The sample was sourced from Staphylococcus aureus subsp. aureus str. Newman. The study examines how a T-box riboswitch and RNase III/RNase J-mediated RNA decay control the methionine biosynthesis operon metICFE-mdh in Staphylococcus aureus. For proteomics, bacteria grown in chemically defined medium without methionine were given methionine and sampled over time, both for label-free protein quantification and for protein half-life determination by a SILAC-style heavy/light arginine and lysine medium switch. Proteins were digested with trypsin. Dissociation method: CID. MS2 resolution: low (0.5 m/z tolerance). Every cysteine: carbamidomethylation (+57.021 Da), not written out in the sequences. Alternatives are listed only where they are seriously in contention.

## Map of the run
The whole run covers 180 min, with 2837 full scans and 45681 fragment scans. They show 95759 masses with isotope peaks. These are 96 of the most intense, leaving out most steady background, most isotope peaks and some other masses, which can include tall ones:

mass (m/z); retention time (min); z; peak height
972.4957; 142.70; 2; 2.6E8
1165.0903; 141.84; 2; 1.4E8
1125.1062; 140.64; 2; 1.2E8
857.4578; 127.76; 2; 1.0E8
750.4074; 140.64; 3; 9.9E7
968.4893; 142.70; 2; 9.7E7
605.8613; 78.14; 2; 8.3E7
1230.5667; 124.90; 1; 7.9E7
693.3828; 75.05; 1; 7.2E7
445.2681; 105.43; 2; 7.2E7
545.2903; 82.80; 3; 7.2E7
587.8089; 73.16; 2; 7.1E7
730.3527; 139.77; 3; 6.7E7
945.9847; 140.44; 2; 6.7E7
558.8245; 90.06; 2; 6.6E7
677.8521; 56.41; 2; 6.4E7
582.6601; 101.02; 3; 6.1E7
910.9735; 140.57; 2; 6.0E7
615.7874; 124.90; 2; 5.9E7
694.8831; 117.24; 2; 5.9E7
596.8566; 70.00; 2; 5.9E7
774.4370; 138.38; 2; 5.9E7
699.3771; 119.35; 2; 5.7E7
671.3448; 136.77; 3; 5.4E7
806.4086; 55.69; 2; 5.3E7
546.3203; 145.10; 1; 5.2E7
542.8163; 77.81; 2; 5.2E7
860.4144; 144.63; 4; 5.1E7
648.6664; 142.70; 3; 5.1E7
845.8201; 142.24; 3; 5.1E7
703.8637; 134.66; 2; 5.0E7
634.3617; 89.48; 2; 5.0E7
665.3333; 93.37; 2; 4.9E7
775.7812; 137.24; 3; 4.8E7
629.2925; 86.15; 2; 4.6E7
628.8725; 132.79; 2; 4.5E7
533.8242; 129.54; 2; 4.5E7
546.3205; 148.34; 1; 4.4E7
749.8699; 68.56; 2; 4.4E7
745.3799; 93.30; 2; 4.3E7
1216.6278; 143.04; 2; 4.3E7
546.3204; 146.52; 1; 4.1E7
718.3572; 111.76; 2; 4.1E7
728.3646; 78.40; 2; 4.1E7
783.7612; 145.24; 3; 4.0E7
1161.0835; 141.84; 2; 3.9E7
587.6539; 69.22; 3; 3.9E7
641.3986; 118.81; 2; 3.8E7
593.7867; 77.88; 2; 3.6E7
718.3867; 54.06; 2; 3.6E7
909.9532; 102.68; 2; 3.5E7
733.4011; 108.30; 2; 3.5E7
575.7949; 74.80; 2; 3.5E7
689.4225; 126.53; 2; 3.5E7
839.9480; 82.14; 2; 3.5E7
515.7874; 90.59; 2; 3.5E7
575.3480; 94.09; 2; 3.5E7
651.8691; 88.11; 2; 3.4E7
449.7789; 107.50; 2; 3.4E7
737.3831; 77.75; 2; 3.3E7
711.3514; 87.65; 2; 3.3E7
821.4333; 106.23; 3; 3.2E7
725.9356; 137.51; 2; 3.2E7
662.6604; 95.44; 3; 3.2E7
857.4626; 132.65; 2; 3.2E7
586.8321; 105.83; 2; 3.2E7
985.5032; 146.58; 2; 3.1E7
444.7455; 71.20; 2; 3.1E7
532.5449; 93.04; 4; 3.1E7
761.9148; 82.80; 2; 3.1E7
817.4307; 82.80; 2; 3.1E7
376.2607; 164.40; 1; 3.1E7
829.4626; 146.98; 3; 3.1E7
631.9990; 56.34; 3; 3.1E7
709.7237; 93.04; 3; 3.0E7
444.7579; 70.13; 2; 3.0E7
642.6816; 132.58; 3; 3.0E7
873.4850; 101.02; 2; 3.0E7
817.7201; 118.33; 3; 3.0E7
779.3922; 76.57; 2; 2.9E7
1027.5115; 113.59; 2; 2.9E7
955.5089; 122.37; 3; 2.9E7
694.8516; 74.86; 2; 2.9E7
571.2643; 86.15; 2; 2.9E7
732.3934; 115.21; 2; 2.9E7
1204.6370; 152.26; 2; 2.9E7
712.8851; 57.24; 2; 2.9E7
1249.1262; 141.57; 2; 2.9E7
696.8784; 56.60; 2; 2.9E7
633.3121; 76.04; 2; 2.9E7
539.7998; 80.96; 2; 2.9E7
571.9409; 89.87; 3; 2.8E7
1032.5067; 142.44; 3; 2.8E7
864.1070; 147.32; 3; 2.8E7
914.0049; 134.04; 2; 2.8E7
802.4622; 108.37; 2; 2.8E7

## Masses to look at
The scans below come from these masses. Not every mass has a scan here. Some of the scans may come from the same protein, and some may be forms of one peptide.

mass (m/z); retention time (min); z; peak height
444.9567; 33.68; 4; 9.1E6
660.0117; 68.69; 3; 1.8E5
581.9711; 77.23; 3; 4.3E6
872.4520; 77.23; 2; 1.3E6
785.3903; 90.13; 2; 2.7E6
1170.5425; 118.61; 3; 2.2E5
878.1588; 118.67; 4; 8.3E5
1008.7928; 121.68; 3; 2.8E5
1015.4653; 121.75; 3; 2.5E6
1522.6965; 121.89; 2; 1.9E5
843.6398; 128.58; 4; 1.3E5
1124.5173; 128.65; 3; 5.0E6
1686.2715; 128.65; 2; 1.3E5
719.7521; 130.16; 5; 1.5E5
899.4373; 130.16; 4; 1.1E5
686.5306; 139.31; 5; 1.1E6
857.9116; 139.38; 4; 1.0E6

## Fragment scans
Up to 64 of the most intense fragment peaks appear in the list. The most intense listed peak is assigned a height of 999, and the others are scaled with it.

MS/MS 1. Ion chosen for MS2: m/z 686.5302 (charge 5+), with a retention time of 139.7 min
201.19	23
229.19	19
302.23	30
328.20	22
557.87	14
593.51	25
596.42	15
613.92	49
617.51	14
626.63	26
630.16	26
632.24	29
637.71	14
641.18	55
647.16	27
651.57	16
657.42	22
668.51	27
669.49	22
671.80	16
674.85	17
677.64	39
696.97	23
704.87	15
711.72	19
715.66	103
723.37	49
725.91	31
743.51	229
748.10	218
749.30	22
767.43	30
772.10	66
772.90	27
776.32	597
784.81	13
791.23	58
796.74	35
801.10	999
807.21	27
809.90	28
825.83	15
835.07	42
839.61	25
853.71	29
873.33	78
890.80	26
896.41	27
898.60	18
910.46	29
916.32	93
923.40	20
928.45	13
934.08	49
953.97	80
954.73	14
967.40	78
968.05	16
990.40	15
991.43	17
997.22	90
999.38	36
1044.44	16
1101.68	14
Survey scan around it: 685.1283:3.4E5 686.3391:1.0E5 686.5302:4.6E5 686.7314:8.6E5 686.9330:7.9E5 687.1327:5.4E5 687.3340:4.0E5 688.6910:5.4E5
What each peak is:
- y2, 302.23
- y24+++, 916.32
- y26+++, 997.22
- b3, 328.20
- a2, 201.19
Top hit: DIVLELEDMGFDIEASHHEVAPGQHEIDFK[+8.0142]
Est. probability: 0.98

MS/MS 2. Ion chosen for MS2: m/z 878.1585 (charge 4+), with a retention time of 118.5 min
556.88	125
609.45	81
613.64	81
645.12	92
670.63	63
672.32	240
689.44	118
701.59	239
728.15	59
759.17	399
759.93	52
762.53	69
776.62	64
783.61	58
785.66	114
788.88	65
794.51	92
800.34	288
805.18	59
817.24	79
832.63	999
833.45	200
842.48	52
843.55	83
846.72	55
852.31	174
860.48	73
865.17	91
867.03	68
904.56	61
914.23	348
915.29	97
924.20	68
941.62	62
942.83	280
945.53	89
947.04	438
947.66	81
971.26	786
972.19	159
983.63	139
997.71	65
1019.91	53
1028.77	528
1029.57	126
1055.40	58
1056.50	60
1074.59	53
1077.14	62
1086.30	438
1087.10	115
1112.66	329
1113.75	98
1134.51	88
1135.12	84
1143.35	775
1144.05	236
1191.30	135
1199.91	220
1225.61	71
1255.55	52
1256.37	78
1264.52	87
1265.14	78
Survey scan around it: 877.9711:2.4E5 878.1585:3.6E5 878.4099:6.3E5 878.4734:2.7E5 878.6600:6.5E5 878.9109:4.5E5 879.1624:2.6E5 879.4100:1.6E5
What each peak is:
- y7, 904.56
- y10++, 609.45
- y11++, 645.12
- y12++, 701.59
- y13++, 759.17
- y14++, 832.63
- y15++, 914.23
- y16++, 942.83
- y17++, 971.26
- y18++, 1028.77
- y19++, 1086.30
- y20++, 1143.35
- y21++, 1199.91
- y21+++, 800.34
- y22++, 1264.52
- y25+++, 947.04
- b6, 672.32
- b9, 983.63
- b10, 1112.66
- b10++, 556.88
- b11, 1225.61
- b11++, 613.64
- b12++, 670.63
- b13++, 728.15
- b14++, 785.66
- b17++, 924.20
- b18++, 997.71
- b10 M+1, 1113.75
Top hit: LDEKGEPTLELNDDGGYFDLAPTDLGENCRR
Est. probability: 0.99

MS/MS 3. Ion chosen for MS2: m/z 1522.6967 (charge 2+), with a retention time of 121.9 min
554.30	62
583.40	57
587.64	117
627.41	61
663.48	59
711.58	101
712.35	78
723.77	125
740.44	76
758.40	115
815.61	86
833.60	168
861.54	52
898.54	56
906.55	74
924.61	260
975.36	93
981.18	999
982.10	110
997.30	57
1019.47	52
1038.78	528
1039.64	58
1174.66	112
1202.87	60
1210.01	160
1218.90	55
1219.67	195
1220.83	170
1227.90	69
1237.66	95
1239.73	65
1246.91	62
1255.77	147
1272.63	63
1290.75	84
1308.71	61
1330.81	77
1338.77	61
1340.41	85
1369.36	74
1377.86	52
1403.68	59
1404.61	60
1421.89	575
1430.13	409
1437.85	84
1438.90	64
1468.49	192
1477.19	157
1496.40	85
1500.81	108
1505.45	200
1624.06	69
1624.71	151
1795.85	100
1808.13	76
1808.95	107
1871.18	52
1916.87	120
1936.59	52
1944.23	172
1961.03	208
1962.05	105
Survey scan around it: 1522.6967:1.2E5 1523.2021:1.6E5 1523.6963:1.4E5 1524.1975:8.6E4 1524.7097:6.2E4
What each peak is:
- y7, 924.61
- y10, 1237.66
- y11, 1308.71
- y12, 1421.89
- y17, 1961.03
- y17++, 981.18
- y18++, 1038.78
- y21++, 1210.01
- y23++, 1330.81
- y25++, 1430.13
- b6, 627.41
- b7, 740.44
- b17, 1808.13
- y7-H2O, 906.55
- y10-H2O, 1219.67
- y11-H2O, 1290.75
- y12-H2O, 1403.68
- y14-H2O++, 833.60
- y10-H2O M+1, 1220.83
- y17 M+1, 1962.05
Top hit: GEPTLELNDDGGYFDLAPTDLGENCR[+10.0083]R[+10.0083]
Est. probability: 0.90

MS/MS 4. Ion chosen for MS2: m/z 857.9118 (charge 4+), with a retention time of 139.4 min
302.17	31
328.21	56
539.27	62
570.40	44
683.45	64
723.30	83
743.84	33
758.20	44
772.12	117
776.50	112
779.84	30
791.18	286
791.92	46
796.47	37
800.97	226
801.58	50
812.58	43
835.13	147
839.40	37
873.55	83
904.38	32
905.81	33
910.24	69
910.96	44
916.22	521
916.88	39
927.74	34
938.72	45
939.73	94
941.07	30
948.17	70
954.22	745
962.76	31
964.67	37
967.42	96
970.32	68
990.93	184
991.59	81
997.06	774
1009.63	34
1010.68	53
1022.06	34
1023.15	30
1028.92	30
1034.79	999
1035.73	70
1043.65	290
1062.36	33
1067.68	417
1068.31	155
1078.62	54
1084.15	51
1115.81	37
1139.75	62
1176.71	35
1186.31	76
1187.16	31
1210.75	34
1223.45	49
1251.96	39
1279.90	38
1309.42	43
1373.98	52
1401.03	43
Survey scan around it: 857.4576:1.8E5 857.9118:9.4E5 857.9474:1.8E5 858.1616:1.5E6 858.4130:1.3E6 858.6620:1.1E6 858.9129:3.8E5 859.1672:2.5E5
Same neutral mass as scan 1, at another charge and at about the same time. Shared peaks include scan 1's b3, y2, y24+++ and y26+++.
What each peak is:
- y2, 302.17
- y6, 796.47
- y9, 1078.62
- y19++, 1084.15
- y19+++, 723.30
- y20+++, 772.12
- y21++, 1186.31
- y21+++, 791.18
- y22+++, 835.13
- y23+++, 873.55
- y24+++, 916.22
- y25+++, 954.22
- y26+++, 997.06
- y27+++, 1034.79
- y28+++, 1067.68
- b3, 328.21
- b5, 570.40
- b6, 683.45
- b7, 812.58
- b26+++, 967.42
- b28+++, 1043.65
- y26-H2O+++, 990.93
Top hit: DIVLELEDMGFDIEASHHEVAPGQHEIDFK[+8.0142]
Est. probability: 0.99

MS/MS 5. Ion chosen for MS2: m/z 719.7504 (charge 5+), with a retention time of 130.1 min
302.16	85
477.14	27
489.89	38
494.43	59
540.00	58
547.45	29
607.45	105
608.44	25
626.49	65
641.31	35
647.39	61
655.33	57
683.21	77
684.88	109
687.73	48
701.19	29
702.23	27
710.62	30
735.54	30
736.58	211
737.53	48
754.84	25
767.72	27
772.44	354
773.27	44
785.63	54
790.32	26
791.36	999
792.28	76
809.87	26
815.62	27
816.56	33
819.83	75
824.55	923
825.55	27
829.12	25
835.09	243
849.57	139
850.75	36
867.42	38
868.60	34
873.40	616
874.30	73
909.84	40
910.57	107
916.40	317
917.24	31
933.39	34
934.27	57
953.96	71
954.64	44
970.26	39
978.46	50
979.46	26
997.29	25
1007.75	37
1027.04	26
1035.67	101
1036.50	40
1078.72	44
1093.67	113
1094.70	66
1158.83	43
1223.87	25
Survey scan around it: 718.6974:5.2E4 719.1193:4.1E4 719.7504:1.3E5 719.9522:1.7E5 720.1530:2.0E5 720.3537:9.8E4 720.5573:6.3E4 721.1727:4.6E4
Relative to scan 4, the neutral mass is about 166.10 Da heavier. Recurring here: scan 4's y2, y9, y21+++, y22+++, y23+++ and y24+++. Shifted by that mass: that scan's b3 to 494.43 (b4 here), b5 to 736.58 (b6 here), b6 to 849.57 (b7 here).
What each peak is:
- y2, 302.16
- y9, 1078.72
- y18+++, 684.88
- y21+++, 791.36
- y22+++, 835.09
- y23+++, 873.40
- y24+++, 916.40
- b4, 494.43
- b5, 607.45
- b6, 736.58
- b7, 849.57
- b8++, 489.89
- b9, 1093.67
- b13++ or y20+++, 772.44
- y24-NH3+++ or y24-H2O+++, 910.57
- b5 M+1, 608.44
- b6 M+1, 737.53
- b7 M+1, 850.75
- b9 M+1, 1094.70
Top hit: R[+10.0083]DIVLELEDMGFDIEASHHEVAPGQHEIDFK[+8.0142]
Est. probability: 0.99

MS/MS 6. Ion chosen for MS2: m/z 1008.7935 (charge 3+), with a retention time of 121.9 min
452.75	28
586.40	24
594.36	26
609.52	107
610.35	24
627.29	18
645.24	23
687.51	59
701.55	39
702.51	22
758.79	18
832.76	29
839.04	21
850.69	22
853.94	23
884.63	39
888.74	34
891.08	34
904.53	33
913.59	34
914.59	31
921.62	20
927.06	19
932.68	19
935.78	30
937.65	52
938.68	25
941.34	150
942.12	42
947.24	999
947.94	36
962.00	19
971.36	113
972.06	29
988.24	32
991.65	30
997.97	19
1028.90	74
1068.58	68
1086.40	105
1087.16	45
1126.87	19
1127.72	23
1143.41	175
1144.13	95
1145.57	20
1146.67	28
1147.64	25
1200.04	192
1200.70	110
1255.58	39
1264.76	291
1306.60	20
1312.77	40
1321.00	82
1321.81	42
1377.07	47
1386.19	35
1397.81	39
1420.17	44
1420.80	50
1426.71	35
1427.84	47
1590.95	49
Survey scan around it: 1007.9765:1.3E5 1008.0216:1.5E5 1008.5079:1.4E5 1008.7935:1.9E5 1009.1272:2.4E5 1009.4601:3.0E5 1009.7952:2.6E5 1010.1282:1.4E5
Relative to scan 3, the neutral mass is about 20.02 Da lighter. The peaks in common include scan 3's b6. Moved by the same mass, divided by the ion's charge: that scan's y17++ to 971.36, y21++ to 1200.04, y23++ to 1321.00.
What each peak is:
- y7++, 452.75
- y10++, 609.52
- y17++, 971.36
- y19++, 1086.40
- y20++, 1143.41
- y21++, 1200.04
- y23++, 1321.00
- y25+++, 947.24
- b6, 627.29
- y10-NH3, 1200.70
Top hit: GEPTLELNDDGGYFDLAPTDLGENCRR
Est. probability: 0.99

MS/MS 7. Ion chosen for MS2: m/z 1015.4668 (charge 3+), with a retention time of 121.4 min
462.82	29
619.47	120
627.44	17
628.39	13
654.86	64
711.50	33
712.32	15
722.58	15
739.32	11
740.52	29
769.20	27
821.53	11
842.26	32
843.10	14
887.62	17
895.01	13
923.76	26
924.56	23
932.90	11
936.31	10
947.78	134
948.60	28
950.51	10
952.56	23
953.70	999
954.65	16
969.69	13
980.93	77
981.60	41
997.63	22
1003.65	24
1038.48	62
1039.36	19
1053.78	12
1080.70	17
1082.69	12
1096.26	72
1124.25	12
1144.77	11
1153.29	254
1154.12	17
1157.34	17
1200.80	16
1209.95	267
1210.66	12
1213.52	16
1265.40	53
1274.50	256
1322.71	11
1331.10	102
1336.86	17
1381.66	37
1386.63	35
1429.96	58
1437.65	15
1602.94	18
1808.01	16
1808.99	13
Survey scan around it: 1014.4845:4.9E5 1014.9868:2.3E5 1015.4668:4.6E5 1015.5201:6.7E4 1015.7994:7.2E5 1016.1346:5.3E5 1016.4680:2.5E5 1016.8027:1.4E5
Same neutral mass as scan 3, at another charge and at about the same time. The peaks in common include scan 3's b7, y17++, y18++, y21++, y23++ and y25++.
What each peak is:
- y7++, 462.82
- y10++, 619.47
- y11++, 654.86
- y12++, 711.50
- y14++, 842.26
- y15++, 923.76
- y17++, 980.93
- y18++, 1038.48
- y19++, 1096.26
- y20++, 1153.29
- y21++, 1209.95
- y22++, 1274.50
- y23++, 1331.10
- y25++, 1429.96
- y25+++, 953.70
- b7, 740.52
- b19++, 1003.65
- y25-H2O+++ or y25-NH3+++, 947.78
Top hit: GEPTLELNDDGGYFDLAPTDLGENCR[+10.0083]R[+10.0083]
Est. probability: 0.99

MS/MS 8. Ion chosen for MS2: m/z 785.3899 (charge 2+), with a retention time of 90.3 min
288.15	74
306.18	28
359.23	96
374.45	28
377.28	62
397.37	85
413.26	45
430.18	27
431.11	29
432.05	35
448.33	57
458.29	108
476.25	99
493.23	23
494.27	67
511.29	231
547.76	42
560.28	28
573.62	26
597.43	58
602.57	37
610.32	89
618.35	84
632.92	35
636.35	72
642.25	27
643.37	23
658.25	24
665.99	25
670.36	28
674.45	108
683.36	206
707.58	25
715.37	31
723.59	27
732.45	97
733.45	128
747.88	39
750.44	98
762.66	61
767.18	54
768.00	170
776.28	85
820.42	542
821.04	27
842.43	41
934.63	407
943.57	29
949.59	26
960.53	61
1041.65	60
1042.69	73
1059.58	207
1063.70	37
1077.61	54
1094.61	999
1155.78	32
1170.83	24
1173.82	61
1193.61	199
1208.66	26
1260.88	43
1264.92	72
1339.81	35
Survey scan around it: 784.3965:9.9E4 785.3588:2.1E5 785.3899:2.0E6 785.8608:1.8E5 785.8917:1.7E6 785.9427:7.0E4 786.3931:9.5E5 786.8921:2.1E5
What each peak is:
- y3, 397.37
- y4, 511.29
- y5, 610.32
- y6, 723.59
- y7, 820.42
- y8, 934.63
- y9, 1094.61
- y10, 1193.61
- y10++, 597.43
- y11++, 632.92
- y12++, 683.36
- b3, 306.18
- b4, 377.28
- b5, 476.25
- b6, 636.35
- b7, 750.44
- b9, 960.53
- b10, 1059.58
- b11, 1173.82
- y4-H2O, 493.23
- y4-NH3, 494.27
- y9-NH3, 1077.61
- y12-H2O++, 674.45
- b3-H2O, 288.15
- b4-H2O, 359.23
- b5-H2O, 458.29
- b6-H2O, 618.35
- b7-H2O, 732.45
- b7-NH3, 733.45
- b9-NH3, 943.57
- b10-H2O, 1041.65
- b10-NH3, 1042.69
- a5, 448.33
- prec-H2O++, 776.28
Top hit: GFTAVCNPLVNSYK
Est. probability: 0.99

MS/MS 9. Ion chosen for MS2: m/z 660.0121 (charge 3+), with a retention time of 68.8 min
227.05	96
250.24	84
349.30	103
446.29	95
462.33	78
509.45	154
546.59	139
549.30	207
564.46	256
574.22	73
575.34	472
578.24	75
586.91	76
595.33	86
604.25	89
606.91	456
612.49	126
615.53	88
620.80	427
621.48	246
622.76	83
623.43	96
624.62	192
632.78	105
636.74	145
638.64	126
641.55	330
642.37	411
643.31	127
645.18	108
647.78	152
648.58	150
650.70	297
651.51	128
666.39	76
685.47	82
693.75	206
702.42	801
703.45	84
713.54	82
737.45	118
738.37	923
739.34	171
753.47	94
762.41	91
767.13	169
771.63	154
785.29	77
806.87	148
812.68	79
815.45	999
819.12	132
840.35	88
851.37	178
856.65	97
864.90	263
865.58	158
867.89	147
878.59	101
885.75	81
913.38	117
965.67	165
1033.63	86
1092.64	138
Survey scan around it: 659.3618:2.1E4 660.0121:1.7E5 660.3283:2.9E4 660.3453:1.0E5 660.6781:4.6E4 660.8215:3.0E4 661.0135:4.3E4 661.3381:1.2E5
What each peak is:
- y3, 446.29
- y4, 575.34
- y5, 738.37
- y6, 851.37
- y7, 965.67
- y9++, 604.25
- y13++, 815.45
- y14++, 864.90
- b2, 250.24
- b3, 349.30
- b7, 771.63
- b8, 885.75
- b10++, 564.46
- b11++, 620.80
- b14++, 840.35
- b7-H2O, 753.47
- y11++ or b12++, 702.42
- y12++ or b13++, 767.13
- y5 M+1, 739.34
Top hit: LK[+8.0142]VPEPVNQNIYEM[+15.9949]NR[+10.0083]
Est. probability: 0.99

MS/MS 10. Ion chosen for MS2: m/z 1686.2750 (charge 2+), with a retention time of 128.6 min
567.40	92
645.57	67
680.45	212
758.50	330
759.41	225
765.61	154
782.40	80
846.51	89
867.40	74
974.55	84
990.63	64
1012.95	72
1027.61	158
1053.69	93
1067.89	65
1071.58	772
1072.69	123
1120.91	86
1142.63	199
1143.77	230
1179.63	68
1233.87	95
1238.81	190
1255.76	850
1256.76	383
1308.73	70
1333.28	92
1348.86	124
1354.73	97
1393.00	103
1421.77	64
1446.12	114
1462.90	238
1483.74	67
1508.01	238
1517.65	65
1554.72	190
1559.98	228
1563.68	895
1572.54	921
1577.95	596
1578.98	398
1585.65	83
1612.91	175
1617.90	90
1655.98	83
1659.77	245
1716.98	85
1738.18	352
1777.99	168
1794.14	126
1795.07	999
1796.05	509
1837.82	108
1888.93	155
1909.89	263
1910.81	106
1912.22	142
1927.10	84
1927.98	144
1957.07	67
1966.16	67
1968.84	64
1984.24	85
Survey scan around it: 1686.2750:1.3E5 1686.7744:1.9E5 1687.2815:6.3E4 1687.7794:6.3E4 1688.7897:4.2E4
What each peak is:
- y5, 645.57
- y6, 758.50
- y8, 974.55
- y9, 1071.58
- y10, 1142.63
- y11, 1255.76
- y13, 1517.65
- y16, 1795.07
- y17, 1909.89
- y18++, 1012.95
- y27++, 1508.01
- y28++, 1572.54
- b6, 680.45
- b11, 1233.87
- b13, 1462.90
- b14, 1577.95
- b16++, 846.51
- b26++, 1393.00
- y9-H2O, 1053.69
- y16-NH3, 1777.99
- b14-H2O, 1559.98
- b15-NH3, 1617.90
- y11-NH3 or y22-H2O++, 1238.81
- y9 M+1, 1072.69
- y11 M+1, 1256.76
- b14 M+1, 1578.98
- y16 M+1, 1796.05
- y17 M+1, 1910.81
Top hit: LDEK[+8.0142]GEPTLELNDDGGYFDLAPTDLGENCR[+10.0083]
Est. probability: 0.99

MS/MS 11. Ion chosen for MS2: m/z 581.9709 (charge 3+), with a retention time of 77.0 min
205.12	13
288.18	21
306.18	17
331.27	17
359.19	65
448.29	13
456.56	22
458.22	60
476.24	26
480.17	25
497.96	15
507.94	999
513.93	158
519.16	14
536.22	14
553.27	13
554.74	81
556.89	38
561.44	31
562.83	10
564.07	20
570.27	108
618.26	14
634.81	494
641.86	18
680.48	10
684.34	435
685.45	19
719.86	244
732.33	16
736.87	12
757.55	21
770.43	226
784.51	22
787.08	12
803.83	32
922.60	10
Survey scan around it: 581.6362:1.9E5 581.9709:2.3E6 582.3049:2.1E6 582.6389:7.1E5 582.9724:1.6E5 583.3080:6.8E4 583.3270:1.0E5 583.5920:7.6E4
Compared with scan 8, this peptide measures about 174.13 Da heavier. The peaks in common include that scan's b5. Moved by the same mass, divided by the ion's charge: scan 8's y5 to 784.51 (y6 here), y10++ to 684.34 (y11++ here), y11++ to 719.86 (y12++ here), y12++ to 770.43 (y13++ here).
What each peak is:
- y6, 784.51
- y9++, 554.74
- y10++, 634.81
- y11++, 684.34
- y12++, 719.86
- y13++, 770.43
- y13+++, 513.93
- b5, 476.24
- b3-H2O, 288.18
- b4-H2O, 359.19
- b5-H2O, 458.22
Top hit: GFTAVCNPLVNSYK[+8.0142]R[+10.0083]
Est. probability: 0.99

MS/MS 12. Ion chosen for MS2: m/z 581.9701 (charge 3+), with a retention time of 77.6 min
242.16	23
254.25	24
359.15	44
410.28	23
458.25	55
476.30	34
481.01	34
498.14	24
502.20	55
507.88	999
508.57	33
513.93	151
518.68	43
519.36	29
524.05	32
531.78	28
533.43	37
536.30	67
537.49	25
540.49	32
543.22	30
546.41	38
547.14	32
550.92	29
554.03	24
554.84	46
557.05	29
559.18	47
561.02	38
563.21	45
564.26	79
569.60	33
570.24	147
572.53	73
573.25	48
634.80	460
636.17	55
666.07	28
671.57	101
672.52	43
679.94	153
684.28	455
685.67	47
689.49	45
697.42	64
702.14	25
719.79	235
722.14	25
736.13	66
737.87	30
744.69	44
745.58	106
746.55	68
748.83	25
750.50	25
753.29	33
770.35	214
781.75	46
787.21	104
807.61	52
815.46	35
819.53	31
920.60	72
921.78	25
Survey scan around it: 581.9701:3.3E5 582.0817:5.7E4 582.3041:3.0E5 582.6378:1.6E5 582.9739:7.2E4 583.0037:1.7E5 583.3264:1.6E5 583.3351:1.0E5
The same precursor as scan 11. Recurring here: scan 11's b5, y10++, y11++, y12++, y13++ and y13+++.
What each peak is:
- y10++, 634.80
- y11++, 684.28
- y12++, 719.79
- y13++, 770.35
- y13+++, 513.93
- b5, 476.30
- b6, 636.17
Top hit: GFTAVCNPLVNSYK[+8.0142]R[+10.0083]
Est. probability: 0.99

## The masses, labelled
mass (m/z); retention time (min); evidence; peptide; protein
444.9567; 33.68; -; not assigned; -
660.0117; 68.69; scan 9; LK[+8.0142]VPEPVNQNIYEM[+15.9949]NR[+10.0083]; glnA
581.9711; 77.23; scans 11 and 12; GFTAVCNPLVNSYK[+8.0142]R[+10.0083]; glnA
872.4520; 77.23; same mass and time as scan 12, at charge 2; GFTAVCNPLVNSYK[+8.0142]R[+10.0083]; glnA
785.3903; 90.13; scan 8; GFTAVCNPLVNSYK; glnA
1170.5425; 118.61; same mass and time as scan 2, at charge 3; LDEKGEPTLELNDDGGYFDLAPTDLGENCRR; glnA
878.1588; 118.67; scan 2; LDEKGEPTLELNDDGGYFDLAPTDLGENCRR; glnA
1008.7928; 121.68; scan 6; GEPTLELNDDGGYFDLAPTDLGENCRR; glnA
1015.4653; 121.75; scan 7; GEPTLELNDDGGYFDLAPTDLGENCR[+10.0083]R[+10.0083]; glnA
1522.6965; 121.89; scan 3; GEPTLELNDDGGYFDLAPTDLGENCR[+10.0083]R[+10.0083]; glnA
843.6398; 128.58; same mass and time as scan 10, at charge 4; LDEK[+8.0142]GEPTLELNDDGGYFDLAPTDLGENCR[+10.0083]; glnA
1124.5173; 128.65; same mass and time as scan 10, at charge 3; LDEK[+8.0142]GEPTLELNDDGGYFDLAPTDLGENCR[+10.0083]; glnA
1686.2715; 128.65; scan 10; LDEK[+8.0142]GEPTLELNDDGGYFDLAPTDLGENCR[+10.0083]; glnA
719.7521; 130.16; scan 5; R[+10.0083]DIVLELEDMGFDIEASHHEVAPGQHEIDFK[+8.0142]; glnA
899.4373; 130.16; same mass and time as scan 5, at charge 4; R[+10.0083]DIVLELEDMGFDIEASHHEVAPGQHEIDFK[+8.0142]; glnA
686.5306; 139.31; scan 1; DIVLELEDMGFDIEASHHEVAPGQHEIDFK[+8.0142]; glnA
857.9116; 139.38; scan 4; DIVLELEDMGFDIEASHHEVAPGQHEIDFK[+8.0142]; glnA

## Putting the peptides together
- Scans 1, 2, 3, 4, 5, 6, 7, 8, 9, 10, 11 and 12: 8 peptides of Glutamine synthetase (glnA, P0A040). These scans cover residues 142-202, 286-300 and 364-379 of its 446 residues.